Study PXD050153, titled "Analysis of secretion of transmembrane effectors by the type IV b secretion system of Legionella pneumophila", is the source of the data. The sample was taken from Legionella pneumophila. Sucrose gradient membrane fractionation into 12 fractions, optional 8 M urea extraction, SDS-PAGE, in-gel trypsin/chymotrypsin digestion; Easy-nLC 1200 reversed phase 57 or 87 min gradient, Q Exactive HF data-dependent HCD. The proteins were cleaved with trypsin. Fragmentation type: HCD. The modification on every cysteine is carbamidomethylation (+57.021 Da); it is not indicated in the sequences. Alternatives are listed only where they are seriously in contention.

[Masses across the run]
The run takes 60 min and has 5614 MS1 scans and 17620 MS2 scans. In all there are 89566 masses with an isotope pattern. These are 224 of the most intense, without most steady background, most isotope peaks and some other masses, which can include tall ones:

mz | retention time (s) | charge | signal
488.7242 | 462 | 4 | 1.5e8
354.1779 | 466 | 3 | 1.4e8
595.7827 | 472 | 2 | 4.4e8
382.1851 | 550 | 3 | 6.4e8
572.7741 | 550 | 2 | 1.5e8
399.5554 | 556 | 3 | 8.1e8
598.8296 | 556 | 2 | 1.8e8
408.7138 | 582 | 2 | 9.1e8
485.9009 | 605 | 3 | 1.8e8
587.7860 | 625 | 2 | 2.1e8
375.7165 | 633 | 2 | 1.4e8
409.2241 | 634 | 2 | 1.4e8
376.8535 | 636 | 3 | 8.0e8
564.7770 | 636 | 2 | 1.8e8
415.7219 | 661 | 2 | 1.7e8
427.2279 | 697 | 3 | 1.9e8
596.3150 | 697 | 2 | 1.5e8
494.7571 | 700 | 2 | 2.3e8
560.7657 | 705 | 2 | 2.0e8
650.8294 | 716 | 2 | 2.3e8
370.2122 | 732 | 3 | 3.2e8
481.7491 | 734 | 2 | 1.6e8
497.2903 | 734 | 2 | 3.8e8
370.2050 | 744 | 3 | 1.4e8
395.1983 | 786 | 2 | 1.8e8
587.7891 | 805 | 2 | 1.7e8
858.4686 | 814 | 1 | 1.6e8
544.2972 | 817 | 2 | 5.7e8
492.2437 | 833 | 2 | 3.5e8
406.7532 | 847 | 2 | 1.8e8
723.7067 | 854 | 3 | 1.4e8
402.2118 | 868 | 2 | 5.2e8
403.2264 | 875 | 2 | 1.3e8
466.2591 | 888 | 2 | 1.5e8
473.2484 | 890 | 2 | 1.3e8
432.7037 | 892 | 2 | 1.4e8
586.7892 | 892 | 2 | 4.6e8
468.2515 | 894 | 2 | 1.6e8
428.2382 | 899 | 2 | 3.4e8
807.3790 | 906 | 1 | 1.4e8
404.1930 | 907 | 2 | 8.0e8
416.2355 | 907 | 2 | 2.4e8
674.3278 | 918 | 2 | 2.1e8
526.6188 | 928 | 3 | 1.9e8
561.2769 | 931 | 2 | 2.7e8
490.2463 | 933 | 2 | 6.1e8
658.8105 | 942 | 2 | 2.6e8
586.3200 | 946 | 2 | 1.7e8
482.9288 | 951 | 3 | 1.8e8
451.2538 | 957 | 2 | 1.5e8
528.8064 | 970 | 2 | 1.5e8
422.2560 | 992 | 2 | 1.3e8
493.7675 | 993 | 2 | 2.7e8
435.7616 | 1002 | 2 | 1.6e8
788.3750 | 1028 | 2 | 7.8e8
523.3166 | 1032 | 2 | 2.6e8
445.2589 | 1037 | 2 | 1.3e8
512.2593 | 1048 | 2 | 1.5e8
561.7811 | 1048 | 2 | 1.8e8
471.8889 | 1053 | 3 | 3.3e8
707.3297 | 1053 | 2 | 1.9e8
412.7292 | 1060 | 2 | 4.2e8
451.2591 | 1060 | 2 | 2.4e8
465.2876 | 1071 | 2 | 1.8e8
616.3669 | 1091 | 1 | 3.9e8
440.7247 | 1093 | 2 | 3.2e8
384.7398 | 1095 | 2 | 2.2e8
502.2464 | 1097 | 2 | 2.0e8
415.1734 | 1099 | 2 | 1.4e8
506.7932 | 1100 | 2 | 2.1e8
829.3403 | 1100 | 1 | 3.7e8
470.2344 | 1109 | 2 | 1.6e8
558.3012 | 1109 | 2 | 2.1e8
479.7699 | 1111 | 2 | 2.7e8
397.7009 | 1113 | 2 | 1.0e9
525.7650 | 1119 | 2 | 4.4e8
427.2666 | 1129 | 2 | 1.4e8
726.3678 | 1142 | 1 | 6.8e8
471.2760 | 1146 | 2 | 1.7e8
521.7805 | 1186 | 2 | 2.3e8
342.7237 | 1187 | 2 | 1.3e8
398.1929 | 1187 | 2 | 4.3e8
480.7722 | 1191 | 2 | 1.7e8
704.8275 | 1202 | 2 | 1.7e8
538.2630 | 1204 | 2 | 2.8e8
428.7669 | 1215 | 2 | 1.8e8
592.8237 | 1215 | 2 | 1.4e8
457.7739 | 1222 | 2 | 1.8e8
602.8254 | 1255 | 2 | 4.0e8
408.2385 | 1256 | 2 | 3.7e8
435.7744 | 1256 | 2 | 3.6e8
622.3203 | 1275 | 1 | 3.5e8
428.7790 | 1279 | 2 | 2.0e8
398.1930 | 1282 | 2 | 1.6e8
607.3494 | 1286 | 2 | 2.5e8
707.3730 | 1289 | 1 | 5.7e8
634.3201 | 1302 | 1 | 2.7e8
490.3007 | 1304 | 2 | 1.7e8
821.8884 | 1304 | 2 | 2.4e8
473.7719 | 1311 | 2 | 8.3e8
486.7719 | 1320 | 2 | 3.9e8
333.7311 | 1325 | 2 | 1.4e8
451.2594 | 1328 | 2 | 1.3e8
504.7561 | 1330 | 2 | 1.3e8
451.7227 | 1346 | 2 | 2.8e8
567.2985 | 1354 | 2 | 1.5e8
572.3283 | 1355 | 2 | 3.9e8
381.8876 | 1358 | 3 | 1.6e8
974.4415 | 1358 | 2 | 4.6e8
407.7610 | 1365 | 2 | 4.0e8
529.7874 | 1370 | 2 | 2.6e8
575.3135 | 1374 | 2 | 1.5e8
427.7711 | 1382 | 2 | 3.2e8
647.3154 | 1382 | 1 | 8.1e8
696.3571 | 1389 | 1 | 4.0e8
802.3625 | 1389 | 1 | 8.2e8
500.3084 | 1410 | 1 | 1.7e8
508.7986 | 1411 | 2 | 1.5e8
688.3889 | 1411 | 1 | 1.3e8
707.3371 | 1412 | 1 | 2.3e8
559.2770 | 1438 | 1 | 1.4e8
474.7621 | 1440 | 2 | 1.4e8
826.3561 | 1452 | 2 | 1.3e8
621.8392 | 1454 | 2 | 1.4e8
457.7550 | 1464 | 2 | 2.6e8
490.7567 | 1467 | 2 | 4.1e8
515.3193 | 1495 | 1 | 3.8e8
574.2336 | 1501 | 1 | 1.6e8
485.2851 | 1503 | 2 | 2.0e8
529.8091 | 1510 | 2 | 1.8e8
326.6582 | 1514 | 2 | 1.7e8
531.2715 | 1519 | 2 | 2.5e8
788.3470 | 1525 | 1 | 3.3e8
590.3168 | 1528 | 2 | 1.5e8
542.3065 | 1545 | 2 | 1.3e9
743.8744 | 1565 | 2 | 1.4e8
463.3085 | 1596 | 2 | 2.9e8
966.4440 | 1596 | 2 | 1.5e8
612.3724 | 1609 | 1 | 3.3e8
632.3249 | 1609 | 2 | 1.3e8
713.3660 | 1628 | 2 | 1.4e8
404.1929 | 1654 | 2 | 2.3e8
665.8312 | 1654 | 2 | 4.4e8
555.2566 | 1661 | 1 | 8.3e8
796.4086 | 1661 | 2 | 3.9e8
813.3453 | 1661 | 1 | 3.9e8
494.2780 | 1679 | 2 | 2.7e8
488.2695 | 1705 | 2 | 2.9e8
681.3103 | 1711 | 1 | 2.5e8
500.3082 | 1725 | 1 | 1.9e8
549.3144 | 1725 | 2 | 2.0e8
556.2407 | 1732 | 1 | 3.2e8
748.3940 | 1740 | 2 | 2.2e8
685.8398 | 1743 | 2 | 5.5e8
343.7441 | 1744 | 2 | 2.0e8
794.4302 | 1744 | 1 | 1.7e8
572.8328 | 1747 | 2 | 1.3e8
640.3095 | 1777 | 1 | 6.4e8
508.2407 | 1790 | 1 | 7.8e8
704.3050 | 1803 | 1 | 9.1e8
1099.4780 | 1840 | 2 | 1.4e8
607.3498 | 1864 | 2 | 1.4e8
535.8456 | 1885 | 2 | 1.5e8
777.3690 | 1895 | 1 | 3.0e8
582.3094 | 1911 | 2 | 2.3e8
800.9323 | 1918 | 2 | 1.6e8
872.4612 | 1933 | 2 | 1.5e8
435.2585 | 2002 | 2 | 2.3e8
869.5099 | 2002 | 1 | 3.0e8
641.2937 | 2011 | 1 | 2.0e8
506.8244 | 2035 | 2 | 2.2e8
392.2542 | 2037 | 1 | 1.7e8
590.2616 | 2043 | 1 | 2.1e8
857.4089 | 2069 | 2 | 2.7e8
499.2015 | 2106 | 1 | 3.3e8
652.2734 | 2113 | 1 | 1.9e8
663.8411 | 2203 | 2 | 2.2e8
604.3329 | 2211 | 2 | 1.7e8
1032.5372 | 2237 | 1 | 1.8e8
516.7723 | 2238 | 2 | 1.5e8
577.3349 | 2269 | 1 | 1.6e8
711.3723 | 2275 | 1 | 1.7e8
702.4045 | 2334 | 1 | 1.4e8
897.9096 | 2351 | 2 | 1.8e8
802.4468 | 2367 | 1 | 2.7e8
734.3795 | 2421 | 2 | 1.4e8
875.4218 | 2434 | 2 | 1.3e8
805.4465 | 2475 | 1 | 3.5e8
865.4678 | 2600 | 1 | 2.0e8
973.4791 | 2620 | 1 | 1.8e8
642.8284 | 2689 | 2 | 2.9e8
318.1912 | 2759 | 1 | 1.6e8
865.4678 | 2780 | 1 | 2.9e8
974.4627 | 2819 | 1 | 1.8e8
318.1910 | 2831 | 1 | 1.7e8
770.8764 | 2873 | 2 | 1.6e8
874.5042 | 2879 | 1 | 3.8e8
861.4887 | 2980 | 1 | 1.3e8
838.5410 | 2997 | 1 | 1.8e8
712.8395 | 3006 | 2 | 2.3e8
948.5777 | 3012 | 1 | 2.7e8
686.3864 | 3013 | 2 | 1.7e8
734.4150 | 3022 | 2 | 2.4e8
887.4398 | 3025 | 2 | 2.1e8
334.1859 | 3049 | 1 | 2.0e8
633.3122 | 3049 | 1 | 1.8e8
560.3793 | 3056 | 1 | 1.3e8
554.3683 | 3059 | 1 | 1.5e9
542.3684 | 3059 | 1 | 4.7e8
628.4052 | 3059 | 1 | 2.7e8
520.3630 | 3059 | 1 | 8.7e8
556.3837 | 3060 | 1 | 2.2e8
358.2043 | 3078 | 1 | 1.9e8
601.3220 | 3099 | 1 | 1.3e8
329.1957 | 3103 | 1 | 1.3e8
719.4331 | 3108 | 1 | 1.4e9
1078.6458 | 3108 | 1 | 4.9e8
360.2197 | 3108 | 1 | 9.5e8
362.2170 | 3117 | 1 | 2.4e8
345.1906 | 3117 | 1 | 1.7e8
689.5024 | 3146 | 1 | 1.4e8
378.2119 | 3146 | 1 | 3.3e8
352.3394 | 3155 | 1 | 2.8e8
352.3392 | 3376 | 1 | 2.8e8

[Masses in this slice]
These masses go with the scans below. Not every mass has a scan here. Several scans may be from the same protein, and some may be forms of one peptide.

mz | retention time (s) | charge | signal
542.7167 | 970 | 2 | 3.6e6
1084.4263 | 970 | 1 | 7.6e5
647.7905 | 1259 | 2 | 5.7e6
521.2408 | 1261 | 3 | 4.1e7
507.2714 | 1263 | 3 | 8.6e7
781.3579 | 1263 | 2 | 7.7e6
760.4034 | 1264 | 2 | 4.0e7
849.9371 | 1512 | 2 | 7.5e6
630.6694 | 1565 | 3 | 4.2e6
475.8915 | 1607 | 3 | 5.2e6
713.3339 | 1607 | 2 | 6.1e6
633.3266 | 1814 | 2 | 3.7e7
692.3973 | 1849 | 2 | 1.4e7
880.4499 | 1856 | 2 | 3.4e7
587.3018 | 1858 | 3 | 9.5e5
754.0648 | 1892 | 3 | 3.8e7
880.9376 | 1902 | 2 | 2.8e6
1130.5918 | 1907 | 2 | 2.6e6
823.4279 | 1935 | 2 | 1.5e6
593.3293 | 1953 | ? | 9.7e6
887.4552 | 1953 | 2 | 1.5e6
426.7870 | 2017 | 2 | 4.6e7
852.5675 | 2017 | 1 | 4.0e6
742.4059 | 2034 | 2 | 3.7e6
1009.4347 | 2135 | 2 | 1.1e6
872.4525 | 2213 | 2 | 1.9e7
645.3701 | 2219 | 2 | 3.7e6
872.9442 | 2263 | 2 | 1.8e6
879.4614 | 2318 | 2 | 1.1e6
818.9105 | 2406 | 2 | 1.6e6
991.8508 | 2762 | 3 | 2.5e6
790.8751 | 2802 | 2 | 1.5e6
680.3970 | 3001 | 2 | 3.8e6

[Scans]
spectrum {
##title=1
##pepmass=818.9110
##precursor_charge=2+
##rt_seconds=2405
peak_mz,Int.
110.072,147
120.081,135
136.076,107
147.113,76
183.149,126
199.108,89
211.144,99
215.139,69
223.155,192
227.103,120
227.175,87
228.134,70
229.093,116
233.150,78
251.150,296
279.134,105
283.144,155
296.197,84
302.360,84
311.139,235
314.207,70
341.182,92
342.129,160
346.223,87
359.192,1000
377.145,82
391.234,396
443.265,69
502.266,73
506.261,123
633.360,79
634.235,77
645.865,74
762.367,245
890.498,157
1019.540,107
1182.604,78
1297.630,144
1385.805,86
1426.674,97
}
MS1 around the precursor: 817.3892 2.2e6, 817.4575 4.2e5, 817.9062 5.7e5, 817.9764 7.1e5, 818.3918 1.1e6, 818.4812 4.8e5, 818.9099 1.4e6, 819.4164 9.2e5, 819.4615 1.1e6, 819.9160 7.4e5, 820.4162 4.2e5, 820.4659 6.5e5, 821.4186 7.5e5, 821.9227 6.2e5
Sequence: LPEDYESAVLEPFK
Conf.: very strong
From: Pilus assembly protein PilM (JBJ86_05280, A0AAN5T065)
Peak labels: y1 (147.11); y3 (391.23); y5 (633.36); y8 (890.50); y9 (1019.54); y10 (1182.60); y11 (1297.63); y12 (1426.67); y13^2 (762.37); b2 (211.14); y4-H2O (502.27); a2 (183.15); internal-PED (342.13); internal-PEDYE (634.24); Imm-F (120.08); Imm-Y (136.08)

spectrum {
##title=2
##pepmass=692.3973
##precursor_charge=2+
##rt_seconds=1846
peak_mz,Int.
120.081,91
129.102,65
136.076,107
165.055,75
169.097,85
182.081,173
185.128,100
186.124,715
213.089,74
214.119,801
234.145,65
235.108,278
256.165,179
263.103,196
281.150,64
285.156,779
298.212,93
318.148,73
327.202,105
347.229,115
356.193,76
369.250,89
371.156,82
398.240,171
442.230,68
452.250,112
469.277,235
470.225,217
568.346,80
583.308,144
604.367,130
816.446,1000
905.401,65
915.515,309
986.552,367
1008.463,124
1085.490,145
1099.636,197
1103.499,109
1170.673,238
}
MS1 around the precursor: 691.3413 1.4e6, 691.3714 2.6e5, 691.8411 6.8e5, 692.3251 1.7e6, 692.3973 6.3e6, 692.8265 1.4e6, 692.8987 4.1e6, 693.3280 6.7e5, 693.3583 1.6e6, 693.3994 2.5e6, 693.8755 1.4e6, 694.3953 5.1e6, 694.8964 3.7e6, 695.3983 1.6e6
Sequence: NVALAVPDSAVISK
Conf.: very strong
From: Pilus assembly protein PilM (JBJ86_05280, A0AAN5T065)
Peak labels: y2 (234.15); y3 (347.23); y6 (604.37); y8 (816.45); y9 (915.52); y10 (986.55); y11 (1099.64); y12 (1170.67); b2 (214.12); b3 (285.16); b4 (398.24); b5 (469.28); b6 (568.35); y1-H2O (129.10); b5-NH3 (452.25); a2 (186.12); internal-AL (185.13); internal-PD (213.09); internal-ALA (256.17); internal-PDSA (371.16); internal-PDSAV (470.23); internal-PDSAVI (583.31)

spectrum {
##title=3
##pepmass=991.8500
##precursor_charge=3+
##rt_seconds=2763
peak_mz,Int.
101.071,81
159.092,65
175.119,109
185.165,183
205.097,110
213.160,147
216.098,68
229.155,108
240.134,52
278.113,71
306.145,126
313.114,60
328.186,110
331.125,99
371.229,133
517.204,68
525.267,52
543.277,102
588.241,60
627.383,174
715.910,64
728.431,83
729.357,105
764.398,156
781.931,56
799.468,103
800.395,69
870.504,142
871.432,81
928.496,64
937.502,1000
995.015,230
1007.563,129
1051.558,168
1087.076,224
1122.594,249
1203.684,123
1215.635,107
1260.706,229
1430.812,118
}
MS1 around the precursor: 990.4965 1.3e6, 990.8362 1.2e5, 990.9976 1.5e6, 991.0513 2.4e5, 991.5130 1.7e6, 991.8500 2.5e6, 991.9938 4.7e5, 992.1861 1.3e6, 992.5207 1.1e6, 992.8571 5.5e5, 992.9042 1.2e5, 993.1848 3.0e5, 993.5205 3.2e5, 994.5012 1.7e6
Sequence: IVDSQWAALDPSQMGLGPVHAATPILER via the M+1 peak
Conf.: very strong
From: Thiolase (lpg1597, Q5ZV43)
Peak labels: y1 (175.12); y5 (627.38); y6 (728.43); y7 (799.47); y8 (870.50); y9 (1007.56); y11 (1203.68); y12 (1260.71); y14 (1430.81); y14^2 (715.91); y18^2 (937.50); y19^2 (995.02); y20^2 (1051.56); y21^2 (1087.08); y22^2 (1122.59); y23^2 (1215.64); b2 (213.16); b3 (328.19); b5 (543.28); b6 (729.36); b7 (800.40); b8 (871.43); y18-H2O^2 (928.50); b5-H2O (525.27); a2 (185.17); internal-SQ (216.10); internal-DSQ-H2O (313.11); internal-DSQ (331.13); internal-DSQW (517.20); Imm-Q (101.07); Imm-W (159.09)

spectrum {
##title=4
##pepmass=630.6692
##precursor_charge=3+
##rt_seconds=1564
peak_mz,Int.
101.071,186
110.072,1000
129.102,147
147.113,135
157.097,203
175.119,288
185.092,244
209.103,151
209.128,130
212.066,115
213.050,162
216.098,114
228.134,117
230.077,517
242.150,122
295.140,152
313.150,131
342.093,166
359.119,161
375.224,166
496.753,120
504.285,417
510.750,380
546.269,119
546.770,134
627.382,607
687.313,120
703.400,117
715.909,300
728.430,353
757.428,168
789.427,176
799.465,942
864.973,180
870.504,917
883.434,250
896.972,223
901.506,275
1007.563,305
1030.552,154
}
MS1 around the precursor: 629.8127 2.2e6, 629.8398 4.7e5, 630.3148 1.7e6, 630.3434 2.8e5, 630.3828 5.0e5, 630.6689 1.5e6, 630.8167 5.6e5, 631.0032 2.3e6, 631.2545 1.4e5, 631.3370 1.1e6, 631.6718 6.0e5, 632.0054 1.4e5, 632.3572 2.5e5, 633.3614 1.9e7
Sequence: PSQM[+15.9949]GLGPVHAATPILER
Conf.: very strong
From: Thiolase (lpg1597, Q5ZV43)
Peak labels: y1 (175.12); y3^2 (209.13); y5 (627.38); y6 (728.43); y7 (799.47); y8 (870.50); y9 (1007.56); y9^2 (504.29); y14^2 (715.91); y15^2 (789.43); y17^2 (896.97); b2 (185.09); b3 (313.15); b7 (687.31); b9 (883.43); b10^2 (510.75); b11^2 (546.27); y15-CH4SO^2 (757.43); y17-CH4SO^2 (864.97); b3-H2O (295.14); a2 (157.10); internal-HA (209.10); internal-SQ (216.10); internal-GLG (228.13); Imm-Q (101.07); Imm-H (110.07); b11^2 13C (546.77)

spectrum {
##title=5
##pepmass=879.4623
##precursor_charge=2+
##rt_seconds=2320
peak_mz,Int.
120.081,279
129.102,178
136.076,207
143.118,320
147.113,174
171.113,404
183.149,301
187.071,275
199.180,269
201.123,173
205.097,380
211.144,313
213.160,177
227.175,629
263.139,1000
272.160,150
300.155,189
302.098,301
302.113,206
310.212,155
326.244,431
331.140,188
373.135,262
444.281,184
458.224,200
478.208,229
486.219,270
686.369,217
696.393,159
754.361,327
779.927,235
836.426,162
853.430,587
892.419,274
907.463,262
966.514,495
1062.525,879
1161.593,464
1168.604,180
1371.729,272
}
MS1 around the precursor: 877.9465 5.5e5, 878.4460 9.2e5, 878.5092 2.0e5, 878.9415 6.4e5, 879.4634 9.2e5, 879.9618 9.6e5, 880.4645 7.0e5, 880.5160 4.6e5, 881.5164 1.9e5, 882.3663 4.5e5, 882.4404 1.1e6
Sequence: GLTDPIVGLNMGQTAE[+14.0157]K
Conf.: moderate
From: Thiolase (lpg1597, Q5ZV43), if the peptide is right
Peak labels: y1 (147.11); y8 (892.42); y10 (1062.53); y11 (1161.59); y13 (1371.73); y13^2 (686.37); b2 (171.11); b3 (272.16); b7 (696.39); b12 (1168.60); y1-H2O (129.10); a2 (143.12); internal-PIV (310.21)

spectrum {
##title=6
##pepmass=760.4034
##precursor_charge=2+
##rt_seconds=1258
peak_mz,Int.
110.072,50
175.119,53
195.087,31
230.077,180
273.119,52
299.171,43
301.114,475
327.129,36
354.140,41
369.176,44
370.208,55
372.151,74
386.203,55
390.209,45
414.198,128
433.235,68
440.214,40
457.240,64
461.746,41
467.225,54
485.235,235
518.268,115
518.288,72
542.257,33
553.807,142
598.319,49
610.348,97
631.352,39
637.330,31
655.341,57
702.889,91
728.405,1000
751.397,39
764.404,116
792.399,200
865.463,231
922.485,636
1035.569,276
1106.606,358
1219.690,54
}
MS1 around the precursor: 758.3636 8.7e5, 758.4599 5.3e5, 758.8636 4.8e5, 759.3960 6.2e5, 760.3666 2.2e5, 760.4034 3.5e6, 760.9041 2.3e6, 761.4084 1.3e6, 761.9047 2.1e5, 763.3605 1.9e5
Sequence: DGGAIALGHPIGASGAR
Conf.: very strong
From: Thiolase (lpg1597, Q5ZV43)
Peak labels: y1 (175.12); y4 (390.21); y6 (518.27); y7 (631.35); y8 (728.41); y9 (865.46); y9^2 (433.24); y10 (922.49); y10^2 (461.75); y11 (1035.57); y11^2 (518.29); y12 (1106.61); y12^2 (553.81); y13 (1219.69); y13^2 (610.35); y16^2 (702.89); b3 (230.08); b4 (301.11); b5 (414.20); b6 (485.24); b7 (598.32); b8 (655.34); b9 (792.40); b6-H2O (467.23); b8-H2O (637.33); a4 (273.12); a5 (386.20); a6 (457.24); a9 (764.40); parent-H2O^2 (751.40); internal-GH (195.09); internal-GGAI (299.17); Imm-H (110.07)

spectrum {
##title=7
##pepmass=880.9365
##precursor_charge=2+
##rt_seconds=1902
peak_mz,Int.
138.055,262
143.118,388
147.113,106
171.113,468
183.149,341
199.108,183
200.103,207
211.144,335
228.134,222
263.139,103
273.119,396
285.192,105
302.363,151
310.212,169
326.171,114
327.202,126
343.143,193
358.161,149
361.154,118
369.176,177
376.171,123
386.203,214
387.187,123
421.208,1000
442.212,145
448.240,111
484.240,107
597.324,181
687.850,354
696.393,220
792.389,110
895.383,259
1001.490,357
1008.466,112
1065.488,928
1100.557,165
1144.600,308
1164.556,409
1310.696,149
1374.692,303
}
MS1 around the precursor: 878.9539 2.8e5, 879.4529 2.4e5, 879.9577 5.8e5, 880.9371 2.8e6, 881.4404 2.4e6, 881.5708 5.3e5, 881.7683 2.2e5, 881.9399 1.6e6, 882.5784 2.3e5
Sequence: GLTDPIVGLNM[+15.9949]GQ[+0.9840]TAEK
Conf.: weak
Other candidates: GLTDPIVGLN[+0.9840]M[+15.9949]GQTAEK, very weak
These differ only in where the modification sits.
From: Thiolase (lpg1597, Q5ZV43)
Peak labels, assuming the first: y1 (147.11); y4 (448.24); y8 (895.38); y9 (1008.47); y10 (1065.49); y11 (1164.56); y13 (1374.69); y13^2 (687.85); b2 (171.11); b4 (387.19); b5 (484.24); b6 (597.32); b7 (696.39); y10-CH4SO (1001.49); y11-CH4SO (1100.56); y13-CH4SO (1310.70); b4-H2O (369.18); a2 (143.12); internal-PI-CO (183.15); internal-PI (211.14); internal-LN (228.13); internal-PIV (310.21); internal-DPI (326.17)

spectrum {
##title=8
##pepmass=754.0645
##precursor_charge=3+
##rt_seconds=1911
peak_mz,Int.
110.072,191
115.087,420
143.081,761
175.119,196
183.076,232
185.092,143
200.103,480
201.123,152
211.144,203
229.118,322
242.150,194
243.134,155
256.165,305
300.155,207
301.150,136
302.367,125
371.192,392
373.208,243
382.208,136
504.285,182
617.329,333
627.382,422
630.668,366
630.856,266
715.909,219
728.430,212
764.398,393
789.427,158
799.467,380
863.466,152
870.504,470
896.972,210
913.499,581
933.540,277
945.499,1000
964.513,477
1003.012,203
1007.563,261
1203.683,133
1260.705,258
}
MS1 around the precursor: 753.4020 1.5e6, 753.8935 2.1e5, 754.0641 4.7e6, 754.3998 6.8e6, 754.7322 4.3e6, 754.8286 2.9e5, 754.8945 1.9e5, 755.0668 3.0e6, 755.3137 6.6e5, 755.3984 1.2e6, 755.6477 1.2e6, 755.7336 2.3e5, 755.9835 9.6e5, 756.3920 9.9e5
Relative to scan 4, this peptide measures about 370.19 Da heavier. The peaks in common include scan 4's y6, y7, y8, y9, y9^2, y14^2, y15^2 and y17^2.
Sequence: AALDPSQM[+15.9949]GLGPVHAATPILER
Conf.: very strong
From: Thiolase (lpg1597, Q5ZV43)
Peak labels: y1 (175.12); y5 (627.38); y6 (728.43); y7 (799.47); y8 (870.50); y9 (1007.56); y9^2 (504.29); y11 (1203.68); y12 (1260.71); y12^2 (630.86); y14^2 (715.91); y15^2 (789.43); y17^2 (896.97); y18^2 (945.50); y19^2 (1003.01); b2 (143.08); b3 (256.17); b4 (371.19); y18-CH4SO^2 (913.50); a2 (115.09); internal-PS (185.09); internal-LD-CO (201.12); internal-PI (211.14); internal-LD (229.12); internal-LE (243.13); internal-ALD (300.16); Imm-H (110.07)

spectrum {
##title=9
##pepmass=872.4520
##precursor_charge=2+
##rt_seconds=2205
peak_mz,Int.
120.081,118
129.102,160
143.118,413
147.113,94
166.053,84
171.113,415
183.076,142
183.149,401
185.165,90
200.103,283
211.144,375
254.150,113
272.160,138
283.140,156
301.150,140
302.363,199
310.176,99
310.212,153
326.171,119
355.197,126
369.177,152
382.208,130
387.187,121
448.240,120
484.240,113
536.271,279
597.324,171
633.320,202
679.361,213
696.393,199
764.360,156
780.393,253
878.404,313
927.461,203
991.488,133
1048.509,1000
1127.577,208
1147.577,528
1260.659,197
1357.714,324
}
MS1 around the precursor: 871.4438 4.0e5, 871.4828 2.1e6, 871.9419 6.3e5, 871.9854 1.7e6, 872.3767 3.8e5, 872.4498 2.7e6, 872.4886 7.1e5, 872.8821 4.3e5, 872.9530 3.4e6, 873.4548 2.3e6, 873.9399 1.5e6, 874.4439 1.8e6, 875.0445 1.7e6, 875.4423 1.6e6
Sequence: GLTDPIVGLNMGQTAEK
Conf.: very strong
From: Thiolase (lpg1597, Q5ZV43)
Peak labels: y1 (147.11); y4 (448.24); y6 (633.32); y7 (764.36); y8 (878.40); y9 (991.49); y10 (1048.51); y11 (1147.58); y12 (1260.66); y13 (1357.71); y13^2 (679.36); b2 (171.11); b3 (272.16); b4 (387.19); b5 (484.24); b6 (597.32); b7 (696.39); y1-H2O (129.10); b3-H2O (254.15); b4-H2O (369.18); a2 (143.12); internal-PI-CO (183.15); internal-PI (211.14); internal-QTA-H2O (283.14); internal-QTA (301.15); internal-PIV (310.21); internal-DPI (326.17)

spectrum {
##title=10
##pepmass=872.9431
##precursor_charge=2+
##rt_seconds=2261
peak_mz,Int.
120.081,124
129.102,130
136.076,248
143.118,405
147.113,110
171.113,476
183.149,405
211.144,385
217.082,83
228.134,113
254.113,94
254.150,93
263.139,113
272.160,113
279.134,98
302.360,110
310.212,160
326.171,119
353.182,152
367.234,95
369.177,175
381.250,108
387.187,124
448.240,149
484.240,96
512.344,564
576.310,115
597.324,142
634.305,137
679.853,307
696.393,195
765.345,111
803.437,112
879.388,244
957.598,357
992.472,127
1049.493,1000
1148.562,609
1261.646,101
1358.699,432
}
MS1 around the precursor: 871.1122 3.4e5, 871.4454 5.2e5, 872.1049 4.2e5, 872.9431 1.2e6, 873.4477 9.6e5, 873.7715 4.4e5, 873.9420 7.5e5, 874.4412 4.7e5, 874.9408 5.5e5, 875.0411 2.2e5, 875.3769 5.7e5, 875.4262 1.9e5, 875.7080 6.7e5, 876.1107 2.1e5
Relative to scan 9, the neutral mass is about 0.98 Da heavier. Shared peaks include that scan's b2, b3, b4, b5, b6, b7, y1 and y4. Shifted by that mass: scan 9's y6 to 634.31, y7 to 765.35, y8 to 879.39, y9 to 992.47, y10 to 1049.49.
Sequence: GLTDPIVGLNMGQ[+0.9840]TAEK
Conf.: very strong
From: Thiolase (lpg1597, Q5ZV43)
Peak labels: y1 (147.11); y4 (448.24); y6 (634.31); y7 (765.35); y8 (879.39); y9 (992.47); y10 (1049.49); y11 (1148.56); y12 (1261.65); y13 (1358.70); y13^2 (679.85); b2 (171.11); b3 (272.16); b4 (387.19); b5 (484.24); b6 (597.32); b7 (696.39); y1-H2O (129.10); b3-H2O (254.15); b4-H2O (369.18); a2 (143.12); internal-PI-CO (183.15); internal-PI (211.14); internal-TD (217.08); internal-LN (228.13); internal-PIV (310.21); internal-DPI (326.17); internal-PIVG (367.23)

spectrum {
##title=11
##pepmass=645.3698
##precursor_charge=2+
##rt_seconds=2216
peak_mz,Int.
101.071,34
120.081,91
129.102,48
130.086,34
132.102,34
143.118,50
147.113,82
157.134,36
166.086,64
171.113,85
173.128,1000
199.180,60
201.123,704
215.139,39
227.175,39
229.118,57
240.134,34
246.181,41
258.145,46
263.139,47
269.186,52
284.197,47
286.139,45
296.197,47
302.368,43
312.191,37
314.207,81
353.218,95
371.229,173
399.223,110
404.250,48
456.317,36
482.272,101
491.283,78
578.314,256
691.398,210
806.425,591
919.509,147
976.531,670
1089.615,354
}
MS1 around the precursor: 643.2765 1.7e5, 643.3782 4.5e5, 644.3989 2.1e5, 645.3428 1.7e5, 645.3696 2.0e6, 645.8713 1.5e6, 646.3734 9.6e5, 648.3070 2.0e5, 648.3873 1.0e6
Sequence: SILGIDISSSAVK
Conf.: very strong
From: Pilus assembly protein PilM (JBJ86_05280, A0AAN5T065)
Peak labels: y1 (147.11); y2 (246.18); y4 (404.25); y5 (491.28); y6 (578.31); y7 (691.40); y8 (806.43); y9 (919.51); y10 (976.53); y11 (1089.62); b2 (201.12); b3 (314.21); b4 (371.23); y1-H2O (129.10); y1-NH3 (130.09); b3-H2O (296.20); b4-H2O (353.22); a2 (173.13); internal-LG-CO (143.12); internal-LG (171.11); internal-IL-CO (199.18); internal-IL (227.18); internal-ID (229.12); internal-SAV-H2O (240.13); internal-SAV (258.15); internal-ILG (284.20); internal-GID (286.14); internal-LGID (399.22)

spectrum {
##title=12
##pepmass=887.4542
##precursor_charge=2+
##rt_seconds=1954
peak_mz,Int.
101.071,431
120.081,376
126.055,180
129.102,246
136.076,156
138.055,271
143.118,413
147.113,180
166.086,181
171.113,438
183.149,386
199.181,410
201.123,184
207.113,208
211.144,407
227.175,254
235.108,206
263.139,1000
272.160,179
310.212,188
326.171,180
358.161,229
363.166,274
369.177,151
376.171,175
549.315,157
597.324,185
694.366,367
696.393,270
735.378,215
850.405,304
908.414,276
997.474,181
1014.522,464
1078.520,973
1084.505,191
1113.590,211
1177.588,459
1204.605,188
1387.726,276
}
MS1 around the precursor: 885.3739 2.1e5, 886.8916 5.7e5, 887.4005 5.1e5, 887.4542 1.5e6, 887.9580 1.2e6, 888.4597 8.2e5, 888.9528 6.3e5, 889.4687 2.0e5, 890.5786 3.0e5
Sequence: GLTDPIVGLNM[+15.9949]GQTAE[+14.0157]K
Conf.: very weak
From: Thiolase (lpg1597, Q5ZV43), if the peptide is right
Peak labels: y1 (147.11); y8 (908.41); y10 (1078.52); y11 (1177.59); y13 (1387.73); y13^2 (694.37); b2 (171.11); b3 (272.16); b6 (597.32); b7 (696.39); y1-H2O (129.10); y10-CH4SO (1014.52); y11-CH4SO (1113.59); b4-H2O (369.18); a2 (143.12); internal-PIV (310.21); internal-DPI (326.17); Imm-Q (101.07)

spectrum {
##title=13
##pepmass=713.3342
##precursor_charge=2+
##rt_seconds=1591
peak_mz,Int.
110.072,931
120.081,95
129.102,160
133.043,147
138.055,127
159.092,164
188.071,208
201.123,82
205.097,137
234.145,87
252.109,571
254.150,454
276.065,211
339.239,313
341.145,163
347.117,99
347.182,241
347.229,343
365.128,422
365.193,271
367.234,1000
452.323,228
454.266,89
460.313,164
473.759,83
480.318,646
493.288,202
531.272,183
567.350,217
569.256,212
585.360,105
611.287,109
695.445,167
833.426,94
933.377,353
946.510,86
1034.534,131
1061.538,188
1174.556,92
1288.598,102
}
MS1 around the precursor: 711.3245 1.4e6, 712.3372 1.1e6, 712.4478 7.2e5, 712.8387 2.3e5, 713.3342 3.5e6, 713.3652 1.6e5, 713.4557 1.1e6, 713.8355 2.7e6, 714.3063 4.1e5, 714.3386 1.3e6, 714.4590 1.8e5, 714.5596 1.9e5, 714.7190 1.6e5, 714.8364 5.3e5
Sequence: HNLKPQDLDCW
Conf.: very strong
From: Thiolase (lpg1597, Q5ZV43)
Peak labels: y1 (205.10); y2 (365.13); y7 (933.38); y9 (1174.56); y10 (1288.60); b2 (252.11); b3 (365.19); b4 (493.29); b7 (833.43); b8 (946.51); b8^2 (473.76); b9 (1061.54); b9^2 (531.27); b10^2 (611.29); y2-H2O (347.12); b3-H2O (347.18); internal-DC (276.07); internal-LKP (339.24); internal-PQD (341.15); internal-PQDLD (569.26); Imm-H (110.07); Imm-C(cam) (133.04); Imm-W (159.09)

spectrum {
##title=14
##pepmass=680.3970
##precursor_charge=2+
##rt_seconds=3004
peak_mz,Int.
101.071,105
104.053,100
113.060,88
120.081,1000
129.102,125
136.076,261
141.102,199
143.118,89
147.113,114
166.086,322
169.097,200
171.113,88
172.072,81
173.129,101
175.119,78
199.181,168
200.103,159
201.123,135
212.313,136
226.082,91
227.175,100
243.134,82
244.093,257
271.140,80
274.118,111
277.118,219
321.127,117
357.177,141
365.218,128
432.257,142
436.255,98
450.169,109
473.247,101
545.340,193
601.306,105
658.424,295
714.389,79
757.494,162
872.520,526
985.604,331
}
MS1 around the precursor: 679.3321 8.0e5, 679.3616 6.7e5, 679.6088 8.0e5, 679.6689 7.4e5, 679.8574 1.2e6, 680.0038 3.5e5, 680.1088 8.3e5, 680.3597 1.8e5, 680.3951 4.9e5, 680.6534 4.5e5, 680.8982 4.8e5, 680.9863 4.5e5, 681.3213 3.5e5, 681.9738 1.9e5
Sequence: SSSLLDVLIVASR
Conf.: very strong
From: Pilus assembly protein PilM (JBJ86_05280, A0AAN5T065)
Peak labels: y1 (175.12); y4 (432.26); y5 (545.34); y6 (658.42); y7 (757.49); y8 (872.52); y9 (985.60); b3-H2O (244.09); b4-H2O (357.18)

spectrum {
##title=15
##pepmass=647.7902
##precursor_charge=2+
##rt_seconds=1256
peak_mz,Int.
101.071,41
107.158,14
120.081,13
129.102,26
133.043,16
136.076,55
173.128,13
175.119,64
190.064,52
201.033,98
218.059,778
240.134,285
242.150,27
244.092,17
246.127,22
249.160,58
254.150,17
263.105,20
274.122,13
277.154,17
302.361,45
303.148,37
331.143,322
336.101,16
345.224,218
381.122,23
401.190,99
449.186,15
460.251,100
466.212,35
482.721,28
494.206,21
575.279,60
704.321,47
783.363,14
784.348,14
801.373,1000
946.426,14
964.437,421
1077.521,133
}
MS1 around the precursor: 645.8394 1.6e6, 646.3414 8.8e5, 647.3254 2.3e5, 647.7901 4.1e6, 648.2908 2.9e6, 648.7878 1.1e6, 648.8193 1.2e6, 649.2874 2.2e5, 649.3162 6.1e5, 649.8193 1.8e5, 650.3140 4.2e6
Sequence: GCIYPQ[+0.9840]DDGIR
Conf.: very strong
From: Thiolase (lpg1597, Q5ZV43)
Peak labels: y1 (175.12); y3 (345.22); y4 (460.25); y5 (575.28); y6 (704.32); y7 (801.37); y7^2 (401.19); y8 (964.44); y8^2 (482.72); y9 (1077.52); b2 (218.06); b3 (331.14); b4 (494.21); y7-H2O (783.36); y7-NH3 (784.35); y8-H2O (946.43); a2 (190.06); a3 (303.15); a4 (466.21); internal-CI-CO (246.13); internal-IY-CO (249.16); internal-CI (274.12); internal-IY (277.15); Imm-C(cam) (133.04); Imm-Y (136.08)

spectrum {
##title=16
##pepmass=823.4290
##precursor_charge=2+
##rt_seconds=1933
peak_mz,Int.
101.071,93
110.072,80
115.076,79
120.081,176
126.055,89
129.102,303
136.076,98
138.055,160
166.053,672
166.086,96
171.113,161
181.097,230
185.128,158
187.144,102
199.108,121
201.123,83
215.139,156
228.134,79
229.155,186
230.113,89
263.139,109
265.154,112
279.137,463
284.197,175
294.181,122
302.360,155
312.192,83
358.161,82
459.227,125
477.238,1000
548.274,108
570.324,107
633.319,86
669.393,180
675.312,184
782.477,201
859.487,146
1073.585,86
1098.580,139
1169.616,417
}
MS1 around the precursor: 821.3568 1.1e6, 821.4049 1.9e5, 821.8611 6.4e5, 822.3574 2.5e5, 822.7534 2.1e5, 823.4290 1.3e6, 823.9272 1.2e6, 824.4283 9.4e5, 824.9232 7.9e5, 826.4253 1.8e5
Sequence: KVNLDVINSDAPTLM[+15.9949]
Conf.: very strong
From: Pilus assembly protein PilM (JBJ86_05280, A0AAN5T065)
Peak labels: y1 (166.05); y2 (279.14); y4 (477.24); y5 (548.27); b5 (570.32); b6 (669.39); b7 (782.48); b10 (1098.58); b11 (1169.62); y2-CH4SO (215.14); y4-H2O (459.23); internal-PT-CO (171.11); internal-PT-H2O (181.10); internal-PT (199.11); internal-NL (228.13); internal-PTL-H2O (294.18); internal-PTL (312.19)

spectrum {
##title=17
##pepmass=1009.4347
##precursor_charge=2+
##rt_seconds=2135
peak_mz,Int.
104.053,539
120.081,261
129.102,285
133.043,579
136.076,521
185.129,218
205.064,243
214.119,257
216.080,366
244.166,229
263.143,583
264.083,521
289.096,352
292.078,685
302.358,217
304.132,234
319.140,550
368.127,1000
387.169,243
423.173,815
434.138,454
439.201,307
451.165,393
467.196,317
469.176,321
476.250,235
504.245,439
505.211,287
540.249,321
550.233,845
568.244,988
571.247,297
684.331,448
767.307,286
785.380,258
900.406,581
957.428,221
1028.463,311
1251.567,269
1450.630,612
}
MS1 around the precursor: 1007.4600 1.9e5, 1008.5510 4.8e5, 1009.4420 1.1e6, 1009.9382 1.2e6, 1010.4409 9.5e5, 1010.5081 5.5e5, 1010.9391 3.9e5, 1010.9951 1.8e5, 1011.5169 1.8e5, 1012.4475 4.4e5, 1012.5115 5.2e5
Sequence: YGM[+15.9949]VTPGNSSQITDGACML
Conf.: strong
From: Thiolase (lpg1597, Q5ZV43)
Peak labels: y2 (263.14); y3 (423.17); y7 (767.31); y14 (1450.63); b3 (368.13); b4 (467.20); b5 (568.24); b12 (1251.57); b3-CH4SO (304.13); b5-CH4SO (504.25); b5-H2O (550.23); a4 (439.20); a5 (540.25); internal-GM[+15.9949] (205.06); internal-CM-CO (264.08); internal-GAC (289.10); internal-CM (292.08); internal-PGNSSQ (571.25); Imm-M (104.05); Imm-C(cam) (133.04); Imm-Y (136.08)

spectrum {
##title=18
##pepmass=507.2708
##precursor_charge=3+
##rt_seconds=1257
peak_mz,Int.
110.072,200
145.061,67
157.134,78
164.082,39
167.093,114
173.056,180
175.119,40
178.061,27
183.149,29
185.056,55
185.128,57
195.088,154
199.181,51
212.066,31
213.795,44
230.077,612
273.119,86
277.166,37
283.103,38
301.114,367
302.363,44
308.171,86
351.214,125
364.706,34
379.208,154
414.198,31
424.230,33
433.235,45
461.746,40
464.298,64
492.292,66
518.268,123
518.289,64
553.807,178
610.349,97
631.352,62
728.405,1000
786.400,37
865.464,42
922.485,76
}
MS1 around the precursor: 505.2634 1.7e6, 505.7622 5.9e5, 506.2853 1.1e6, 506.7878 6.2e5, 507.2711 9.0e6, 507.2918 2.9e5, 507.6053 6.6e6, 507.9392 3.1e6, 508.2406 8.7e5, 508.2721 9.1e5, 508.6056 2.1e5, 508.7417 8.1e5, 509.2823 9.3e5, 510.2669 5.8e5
The same neutral mass as scan 6, in a different charge state and at about the same time. The peaks in common include scan 6's y8, y9, y9^2, y10, y10^2, y11^2, y12^2 and y13^2.
Sequence: DGGAIALGHPIGASGAR
Conf.: very strong
From: Thiolase (lpg1597, Q5ZV43)
Peak labels: y1 (175.12); y6 (518.27); y7 (631.35); y8 (728.41); y8^2 (364.71); y9 (865.46); y9^2 (433.24); y10 (922.49); y10^2 (461.75); y11^2 (518.29); y12^2 (553.81); y13^2 (610.35); b2 (173.06); b3 (230.08); b4 (301.11); b5 (414.20); y9-H2O^2 (424.23); b3-H2O (212.07); b4-H2O (283.10); a2 (145.06); a4 (273.12); internal-AI-CO (157.13); internal-GH-CO (167.09); internal-AI (185.13); internal-GH (195.09); internal-LGH (308.17); internal-ALGH (379.21); Imm-H (110.07)

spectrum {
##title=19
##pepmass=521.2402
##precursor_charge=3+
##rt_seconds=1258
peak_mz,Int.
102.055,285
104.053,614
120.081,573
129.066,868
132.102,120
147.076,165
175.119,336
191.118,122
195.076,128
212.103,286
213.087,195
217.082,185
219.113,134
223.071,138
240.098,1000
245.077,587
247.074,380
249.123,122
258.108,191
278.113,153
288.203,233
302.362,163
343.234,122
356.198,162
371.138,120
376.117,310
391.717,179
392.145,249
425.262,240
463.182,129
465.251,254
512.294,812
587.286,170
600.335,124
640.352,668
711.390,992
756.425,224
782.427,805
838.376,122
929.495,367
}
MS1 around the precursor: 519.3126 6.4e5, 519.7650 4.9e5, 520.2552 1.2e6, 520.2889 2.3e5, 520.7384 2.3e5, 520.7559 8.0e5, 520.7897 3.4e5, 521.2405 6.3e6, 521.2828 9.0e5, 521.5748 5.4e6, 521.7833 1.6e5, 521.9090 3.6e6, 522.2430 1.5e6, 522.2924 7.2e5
Sequence: EQMDEFAAQSHLR
Conf.: very strong
From: Thiolase (lpg1597, Q5ZV43)
Peak labels: y1 (175.12); y2 (288.20); y3 (425.26); y4 (512.29); y5 (640.35); y6 (711.39); y6^2 (356.20); y7 (782.43); y7^2 (391.72); y8 (929.50); y8^2 (465.25); y10^2 (587.29); b2 (258.11); b2-H2O (240.10); b3-H2O (371.14); a1 (102.06); internal-FA-CO (191.12); internal-DE-CO (217.08); internal-FA (219.11); internal-DE (245.08); internal-MD (247.07); internal-MDE (376.12); internal-DEF (392.15); internal-DEFA (463.18); Imm-M (104.05); Imm-F (120.08)

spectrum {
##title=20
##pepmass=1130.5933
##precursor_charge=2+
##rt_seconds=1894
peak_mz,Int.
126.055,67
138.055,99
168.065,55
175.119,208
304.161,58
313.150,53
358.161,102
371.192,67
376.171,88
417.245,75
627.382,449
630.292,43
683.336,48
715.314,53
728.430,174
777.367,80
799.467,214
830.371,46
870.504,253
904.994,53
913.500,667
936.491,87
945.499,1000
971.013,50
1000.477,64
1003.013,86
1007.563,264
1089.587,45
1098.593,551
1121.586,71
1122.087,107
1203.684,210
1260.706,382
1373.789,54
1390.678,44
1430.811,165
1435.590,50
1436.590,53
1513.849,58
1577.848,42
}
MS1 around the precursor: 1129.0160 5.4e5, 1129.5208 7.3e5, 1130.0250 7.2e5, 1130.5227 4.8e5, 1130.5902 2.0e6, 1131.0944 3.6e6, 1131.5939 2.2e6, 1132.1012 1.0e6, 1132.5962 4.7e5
Same neutral mass as scan 8, in a different charge state and at about the same time. Recurring here: scan 8's y6, y7, y8, y9, y11, y12, y18^2 and y19^2.
Sequence: AALDPSQM[+15.9949]GLGPVHAATPILER
Conf.: very strong
From: Thiolase (lpg1597, Q5ZV43)
Peak labels: y1 (175.12); y2 (304.16); y3 (417.25); y5 (627.38); y6 (728.43); y7 (799.47); y8 (870.50); y9 (1007.56); y11 (1203.68); y12 (1260.71); y13 (1373.79); y14 (1430.81); y15 (1577.85); y18^2 (945.50); y19^2 (1003.01); b4 (371.19); b7 (683.34); b8 (830.37); b10 (1000.48); b14 (1390.68); y15-CH4SO (1513.85); y18-CH4SO^2 (913.50); y18-H2O^2 (936.49); y19-CH4SO^2 (971.01); parent-CH4SO^2 (1098.59); parent-H2O^2 (1121.59); parent-NH3^2 (1122.09); internal-PSQ (313.15); internal-PSQM[+15.9949]GL (630.29)

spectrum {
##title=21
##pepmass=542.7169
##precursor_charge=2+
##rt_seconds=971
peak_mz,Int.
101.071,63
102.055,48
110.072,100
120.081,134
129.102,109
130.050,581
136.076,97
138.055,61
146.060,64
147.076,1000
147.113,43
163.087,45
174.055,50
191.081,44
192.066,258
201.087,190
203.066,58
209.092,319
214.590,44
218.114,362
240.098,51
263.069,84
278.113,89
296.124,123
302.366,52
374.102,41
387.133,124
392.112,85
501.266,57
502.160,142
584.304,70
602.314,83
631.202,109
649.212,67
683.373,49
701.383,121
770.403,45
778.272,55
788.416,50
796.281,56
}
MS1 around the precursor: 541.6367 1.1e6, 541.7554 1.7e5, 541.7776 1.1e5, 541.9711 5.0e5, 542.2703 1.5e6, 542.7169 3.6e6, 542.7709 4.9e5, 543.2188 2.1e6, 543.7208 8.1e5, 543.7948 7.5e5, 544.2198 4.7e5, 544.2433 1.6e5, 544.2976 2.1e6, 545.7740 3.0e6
Sequence: EQM[+15.9949]DEFAAQ
Conf.: very strong
From: Thiolase (lpg1597, Q5ZV43)
Peak labels: y1 (147.08); y2 (218.11); b5 (649.21); b6 (796.28); y1-NH3 (130.05); y2-NH3 (201.09); b2-H2O (240.10); b3-H2O (387.13); b4-H2O (502.16); b5-H2O (631.20); b6-H2O (778.27); a1 (102.06); internal-M[+15.9949]D (263.07); internal-M[+15.9949]DE-H2O (374.10); internal-M[+15.9949]DE (392.11); Imm-Q (101.07); Imm-F (120.08)

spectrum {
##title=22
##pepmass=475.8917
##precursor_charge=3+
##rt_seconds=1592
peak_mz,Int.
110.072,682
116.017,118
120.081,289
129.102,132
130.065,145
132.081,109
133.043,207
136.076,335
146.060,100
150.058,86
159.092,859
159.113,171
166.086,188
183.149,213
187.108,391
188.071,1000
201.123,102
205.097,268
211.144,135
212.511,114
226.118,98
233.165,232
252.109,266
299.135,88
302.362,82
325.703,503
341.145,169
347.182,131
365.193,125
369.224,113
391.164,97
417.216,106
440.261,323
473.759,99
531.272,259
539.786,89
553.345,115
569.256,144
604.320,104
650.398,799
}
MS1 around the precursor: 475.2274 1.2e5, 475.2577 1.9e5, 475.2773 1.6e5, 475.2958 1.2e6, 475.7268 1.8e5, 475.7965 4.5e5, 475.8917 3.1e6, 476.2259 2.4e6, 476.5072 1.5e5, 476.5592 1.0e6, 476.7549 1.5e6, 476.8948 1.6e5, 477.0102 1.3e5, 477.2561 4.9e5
The same neutral mass as scan 13, in a different charge state and at about the same time. Recurring here: scan 13's b2, b3, b8^2, b9^2 and y1.
Sequence: HNLKPQDLDCW
Conf.: very strong
From: Thiolase (lpg1597, Q5ZV43)
Peak labels: y1 (205.10); b2 (252.11); b3 (365.19); b7^2 (417.22); b8^2 (473.76); b9^2 (531.27); b3-H2O (347.18); internal-PQD (341.15); internal-PQDLD (569.26); Imm-H (110.07); Imm-C(cam) (133.04); Imm-W (159.09)

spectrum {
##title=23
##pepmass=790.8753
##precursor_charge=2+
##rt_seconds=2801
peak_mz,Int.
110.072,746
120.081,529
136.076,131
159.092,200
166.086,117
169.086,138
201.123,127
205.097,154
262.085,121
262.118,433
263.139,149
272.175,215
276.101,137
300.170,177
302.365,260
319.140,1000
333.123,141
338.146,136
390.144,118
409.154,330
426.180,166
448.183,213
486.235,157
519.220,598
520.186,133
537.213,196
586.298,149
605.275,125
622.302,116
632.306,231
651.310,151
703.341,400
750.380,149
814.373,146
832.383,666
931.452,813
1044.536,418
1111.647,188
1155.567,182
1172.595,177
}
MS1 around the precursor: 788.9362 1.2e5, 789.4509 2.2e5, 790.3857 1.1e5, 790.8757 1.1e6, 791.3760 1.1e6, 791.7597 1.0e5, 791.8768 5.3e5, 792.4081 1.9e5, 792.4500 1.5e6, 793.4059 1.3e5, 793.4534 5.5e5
Sequence: FGGM[+15.9949]QLVEAIAEHY
Conf.: very strong
From: Pilus assembly protein PilM (JBJ86_05280, A0AAN5T065)
Peak labels: y2 (319.14); y3 (448.18); y4 (519.22); y5 (632.31); y6 (703.34); y7 (832.38); y8 (931.45); y9 (1044.54); y10 (1172.60); b2 (205.10); b3 (262.12); b4 (409.15); b5 (537.21); y7-H2O (814.37); y10-NH3 (1155.57); y11-H2O^2 (651.31); b5-NH3 (520.19); b6-CH4SO (586.30); internal-GGM[+15.9949] (262.09); internal-M[+15.9949]Q (276.10); internal-GM[+15.9949]Q (333.12); internal-AEH (338.15); internal-GGM[+15.9949]Q (390.14); Imm-H (110.07); Imm-F (120.08); Imm-Y (136.08)

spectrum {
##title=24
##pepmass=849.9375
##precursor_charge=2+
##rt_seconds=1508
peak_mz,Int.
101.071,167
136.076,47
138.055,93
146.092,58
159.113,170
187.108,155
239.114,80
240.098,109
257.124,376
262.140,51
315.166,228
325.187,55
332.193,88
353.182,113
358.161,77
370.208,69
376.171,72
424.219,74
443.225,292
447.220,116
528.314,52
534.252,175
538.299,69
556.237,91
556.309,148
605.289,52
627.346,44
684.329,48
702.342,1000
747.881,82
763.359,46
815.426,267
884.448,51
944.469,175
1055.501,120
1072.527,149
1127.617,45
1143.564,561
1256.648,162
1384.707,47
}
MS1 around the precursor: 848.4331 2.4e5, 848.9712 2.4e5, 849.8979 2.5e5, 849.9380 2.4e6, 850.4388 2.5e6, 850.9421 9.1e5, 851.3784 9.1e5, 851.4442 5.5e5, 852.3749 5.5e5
Sequence: SVQQIAQELPASGQDK
Conf.: very strong
From: Pilus assembly protein PilM (JBJ86_05280, A0AAN5T065)
Peak labels: y2 (262.14); y4 (447.22); y5 (534.25); y6 (605.29); y7 (702.34); y8 (815.43); y9 (944.47); y10 (1072.53); y11 (1143.56); y12 (1256.65); y13 (1384.71); b2 (187.11); b3 (315.17); b4 (443.23); b5 (556.31); b6 (627.35); b8 (884.45); y7-H2O (684.33); y10-NH3 (1055.50); y14-H2O^2 (747.88); b5-H2O (538.30); a2 (159.11); a5 (528.31); internal-QQ (257.12); internal-QQI (370.21); internal-PASGQD (556.24); Imm-Q (101.07)

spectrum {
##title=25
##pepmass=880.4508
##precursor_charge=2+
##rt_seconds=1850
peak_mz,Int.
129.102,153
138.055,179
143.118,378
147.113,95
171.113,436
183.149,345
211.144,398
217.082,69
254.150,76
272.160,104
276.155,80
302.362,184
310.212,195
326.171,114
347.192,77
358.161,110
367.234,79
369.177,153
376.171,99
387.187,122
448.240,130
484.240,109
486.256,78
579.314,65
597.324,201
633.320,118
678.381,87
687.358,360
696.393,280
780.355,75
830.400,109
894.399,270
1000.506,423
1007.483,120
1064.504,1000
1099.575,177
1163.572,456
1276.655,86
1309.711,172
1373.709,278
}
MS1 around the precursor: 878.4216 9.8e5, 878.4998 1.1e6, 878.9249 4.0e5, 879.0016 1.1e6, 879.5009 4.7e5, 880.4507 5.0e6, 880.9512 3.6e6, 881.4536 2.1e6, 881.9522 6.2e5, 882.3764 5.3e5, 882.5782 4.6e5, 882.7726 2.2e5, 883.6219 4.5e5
Against scan 9, the neutral mass is about 16.00 Da heavier. The peaks in common include that scan's b3, b4, b5, b6, b7, y1, y4 and y6. Shifted by that mass: that scan's y7 to 780.36, y8 to 894.40, y9 to 1007.48, y10 to 1064.50, y11 to 1163.57.
Sequence: GLTDPIVGLNM[+15.9949]GQTAEK
Conf.: very strong
From: Thiolase (lpg1597, Q5ZV43)
Peak labels: y1 (147.11); y2 (276.16); y3 (347.19); y4 (448.24); y6 (633.32); y7 (780.36); y8 (894.40); y9 (1007.48); y10 (1064.50); y11 (1163.57); y12 (1276.66); y13 (1373.71); y13^2 (687.36); b2 (171.11); b3 (272.16); b4 (387.19); b5 (484.24); b6 (597.32); b7 (696.39); y1-H2O (129.10); y8-CH4SO (830.40); y10-CH4SO (1000.51); y11-CH4SO (1099.58); y13-CH4SO (1309.71); b3-H2O (254.15); b4-H2O (369.18); b6-H2O (579.31); b7-H2O (678.38); a2 (143.12); internal-PI-CO (183.15); internal-PI (211.14); internal-TD (217.08); internal-PIV (310.21); internal-DPI (326.17); internal-PIVG (367.23)

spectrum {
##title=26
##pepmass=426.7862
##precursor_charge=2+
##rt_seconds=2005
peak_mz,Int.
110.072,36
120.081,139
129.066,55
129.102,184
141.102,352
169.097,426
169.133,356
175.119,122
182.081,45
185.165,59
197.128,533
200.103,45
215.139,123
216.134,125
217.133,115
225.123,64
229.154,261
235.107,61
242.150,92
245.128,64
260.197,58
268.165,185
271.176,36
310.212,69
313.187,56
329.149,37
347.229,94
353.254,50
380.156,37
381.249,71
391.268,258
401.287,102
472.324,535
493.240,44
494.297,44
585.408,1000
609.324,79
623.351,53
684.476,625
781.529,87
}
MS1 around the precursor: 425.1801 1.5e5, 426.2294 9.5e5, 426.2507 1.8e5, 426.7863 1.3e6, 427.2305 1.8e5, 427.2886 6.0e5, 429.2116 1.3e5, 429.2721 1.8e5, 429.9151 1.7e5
Sequence: APVIALLR
Conf.: very strong
From: Thiolase (lpg1597, Q5ZV43)
Peak labels: y1 (175.12); y3 (401.29); y4 (472.32); y5 (585.41); y6 (684.48); y7 (781.53); y7^2 (391.27); b2 (169.10); b3 (268.17); b4 (381.25); y2-NH3 (271.18); a2 (141.10); a4 (353.25); internal-PV-CO (169.13); internal-PV (197.13); internal-PVI (310.21)

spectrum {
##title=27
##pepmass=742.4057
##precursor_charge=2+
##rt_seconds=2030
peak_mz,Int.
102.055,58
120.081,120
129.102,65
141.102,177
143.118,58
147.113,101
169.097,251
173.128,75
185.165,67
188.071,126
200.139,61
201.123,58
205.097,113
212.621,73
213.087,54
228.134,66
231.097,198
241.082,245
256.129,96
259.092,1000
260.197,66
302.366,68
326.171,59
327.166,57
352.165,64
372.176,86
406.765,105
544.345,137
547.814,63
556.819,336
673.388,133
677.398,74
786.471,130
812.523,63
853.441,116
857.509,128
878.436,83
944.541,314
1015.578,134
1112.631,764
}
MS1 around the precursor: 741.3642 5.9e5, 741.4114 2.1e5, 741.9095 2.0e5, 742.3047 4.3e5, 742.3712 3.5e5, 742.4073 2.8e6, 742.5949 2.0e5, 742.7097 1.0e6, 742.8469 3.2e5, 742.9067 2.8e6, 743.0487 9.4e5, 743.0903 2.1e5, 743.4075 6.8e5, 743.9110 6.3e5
Sequence: EEIPASALEGNIIK
Conf.: very strong
From: Pilus assembly protein PilM (JBJ86_05280, A0AAN5T065)
Peak labels: y1 (147.11); y2 (260.20); y5 (544.35); y6 (673.39); y7 (786.47); y8 (857.51); y9 (944.54); y10 (1015.58); y11 (1112.63); y11^2 (556.82); b2 (259.09); b3 (372.18); y1-H2O (129.10); y11-H2O^2 (547.81); b2-H2O (241.08); a1 (102.06); a2 (231.10); internal-PA-CO (141.10); internal-PA (169.10); internal-NI-CO (200.14); internal-NI (228.13); internal-PAS (256.13); internal-PASA (327.17)

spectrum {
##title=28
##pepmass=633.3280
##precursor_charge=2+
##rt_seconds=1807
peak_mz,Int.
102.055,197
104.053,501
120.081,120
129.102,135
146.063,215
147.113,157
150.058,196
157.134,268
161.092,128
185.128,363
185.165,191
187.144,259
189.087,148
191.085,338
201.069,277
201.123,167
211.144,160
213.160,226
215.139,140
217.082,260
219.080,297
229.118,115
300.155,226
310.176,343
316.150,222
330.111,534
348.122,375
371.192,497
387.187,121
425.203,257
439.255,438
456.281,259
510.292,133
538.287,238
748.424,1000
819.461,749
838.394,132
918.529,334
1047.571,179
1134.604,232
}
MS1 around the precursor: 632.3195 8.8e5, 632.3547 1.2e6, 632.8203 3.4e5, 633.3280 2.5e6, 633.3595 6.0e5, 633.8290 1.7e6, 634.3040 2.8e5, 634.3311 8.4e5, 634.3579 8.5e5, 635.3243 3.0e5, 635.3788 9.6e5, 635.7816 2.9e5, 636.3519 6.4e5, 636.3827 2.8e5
Sequence: MSEVAPIIDYK
Conf.: very strong
From: Thiolase (lpg1597, Q5ZV43)
Peak labels: y1 (147.11); y2 (310.18); y3 (425.20); y4 (538.29); y6 (748.42); y7 (819.46); y8 (918.53); y9 (1047.57); y10 (1134.60); b2 (219.08); b3 (348.12); y1-H2O (129.10); b2-H2O (201.07); b3-H2O (330.11); a2 (191.09); internal-SE-CO (189.09); internal-EV-CO (201.12); internal-PI (211.14); internal-SE (217.08); internal-EV (229.12); internal-EVA (300.16); internal-SEV (316.15); internal-SEVA (387.19); internal-PIID (439.26); Imm-E (102.06); Imm-M (104.05)

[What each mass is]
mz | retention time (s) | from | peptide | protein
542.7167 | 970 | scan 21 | EQM[+15.9949]DEFAAQ | Thiolase (Q5ZV43)
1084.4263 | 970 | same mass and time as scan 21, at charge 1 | EQM[+15.9949]DEFAAQ | Thiolase (Q5ZV43)
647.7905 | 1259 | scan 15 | GCIYPQ[+0.9840]DDGIR | Thiolase (Q5ZV43)
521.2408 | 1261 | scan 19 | EQMDEFAAQSHLR | Thiolase (Q5ZV43)
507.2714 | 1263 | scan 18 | DGGAIALGHPIGASGAR | Thiolase (Q5ZV43)
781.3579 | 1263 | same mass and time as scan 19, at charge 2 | EQMDEFAAQSHLR | Thiolase (Q5ZV43)
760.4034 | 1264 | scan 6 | DGGAIALGHPIGASGAR | Thiolase (Q5ZV43)
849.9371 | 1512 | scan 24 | SVQQIAQELPASGQDK | Pilus assembly protein PilM (A0AAN5T065)
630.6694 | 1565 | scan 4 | PSQM[+15.9949]GLGPVHAATPILER | Thiolase (Q5ZV43)
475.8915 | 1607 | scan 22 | HNLKPQDLDCW | Thiolase (Q5ZV43)
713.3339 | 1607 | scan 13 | HNLKPQDLDCW | Thiolase (Q5ZV43)
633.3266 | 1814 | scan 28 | MSEVAPIIDYK | Thiolase (Q5ZV43)
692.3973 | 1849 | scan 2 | NVALAVPDSAVISK | Pilus assembly protein PilM (A0AAN5T065)
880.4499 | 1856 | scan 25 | GLTDPIVGLNM[+15.9949]GQTAEK | Thiolase (Q5ZV43)
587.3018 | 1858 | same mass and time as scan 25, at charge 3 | GLTDPIVGLNM[+15.9949]GQTAEK | Thiolase (Q5ZV43)
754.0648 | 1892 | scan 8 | AALDPSQM[+15.9949]GLGPVHAATPILER | Thiolase (Q5ZV43)
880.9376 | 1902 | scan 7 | GLTDPIVGLNM[+15.9949]GQ[+0.9840]TAEK (site uncertain) | Thiolase (Q5ZV43)
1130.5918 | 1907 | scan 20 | AALDPSQM[+15.9949]GLGPVHAATPILER | Thiolase (Q5ZV43)
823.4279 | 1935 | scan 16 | KVNLDVINSDAPTLM[+15.9949] | Pilus assembly protein PilM (A0AAN5T065)
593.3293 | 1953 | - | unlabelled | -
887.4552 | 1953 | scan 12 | GLTDPIVGLNM[+15.9949]GQTAE[+14.0157]K (only a guess) | Thiolase (Q5ZV43), if the peptide is right
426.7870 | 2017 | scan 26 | APVIALLR | Thiolase (Q5ZV43)
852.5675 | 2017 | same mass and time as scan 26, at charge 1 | APVIALLR | Thiolase (Q5ZV43)
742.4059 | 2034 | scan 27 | EEIPASALEGNIIK | Pilus assembly protein PilM (A0AAN5T065)
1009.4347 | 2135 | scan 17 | YGM[+15.9949]VTPGNSSQITDGACML | Thiolase (Q5ZV43)
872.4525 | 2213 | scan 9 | GLTDPIVGLNMGQTAEK | Thiolase (Q5ZV43)
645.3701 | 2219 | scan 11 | SILGIDISSSAVK | Pilus assembly protein PilM (A0AAN5T065)
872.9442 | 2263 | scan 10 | GLTDPIVGLNMGQ[+0.9840]TAEK | Thiolase (Q5ZV43)
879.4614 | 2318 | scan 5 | GLTDPIVGLNMGQTAE[+14.0157]K (uncertain) | Thiolase (Q5ZV43), if the peptide is right
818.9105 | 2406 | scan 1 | LPEDYESAVLEPFK | Pilus assembly protein PilM (A0AAN5T065)
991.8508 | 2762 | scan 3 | IVDSQWAALDPSQMGLGPVHAATPILER via the M+1 peak | Thiolase (Q5ZV43)
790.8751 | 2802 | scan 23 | FGGM[+15.9949]QLVEAIAEHY | Pilus assembly protein PilM (A0AAN5T065)
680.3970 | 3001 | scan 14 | SSSLLDVLIVASR | Pilus assembly protein PilM (A0AAN5T065)

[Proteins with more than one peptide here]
- Scans 1, 2, 11, 14, 16, 23, 24 and 27: 8 peptides of Pilus assembly protein PilM (JBJ86_05280, A0AAN5T065). These scans cover residues 11-23, 42-55, 77-90, 135-147, 178-193, 223-236, 252-265 and 329-343 of its 354 residues.
- Scans 3, 4, 6, 7, 8, 9, 10, 13, 15, 17, 18, 19, 20, 21, 22, 25, 26 and 28: 12 peptides of Thiolase (lpg1597, Q5ZV43). These scans cover residues 165-189, 199-211, 221-242, 261-279, 298-336 and 380-396 of its 439 residues. Scans 5 and 12 may belong here too.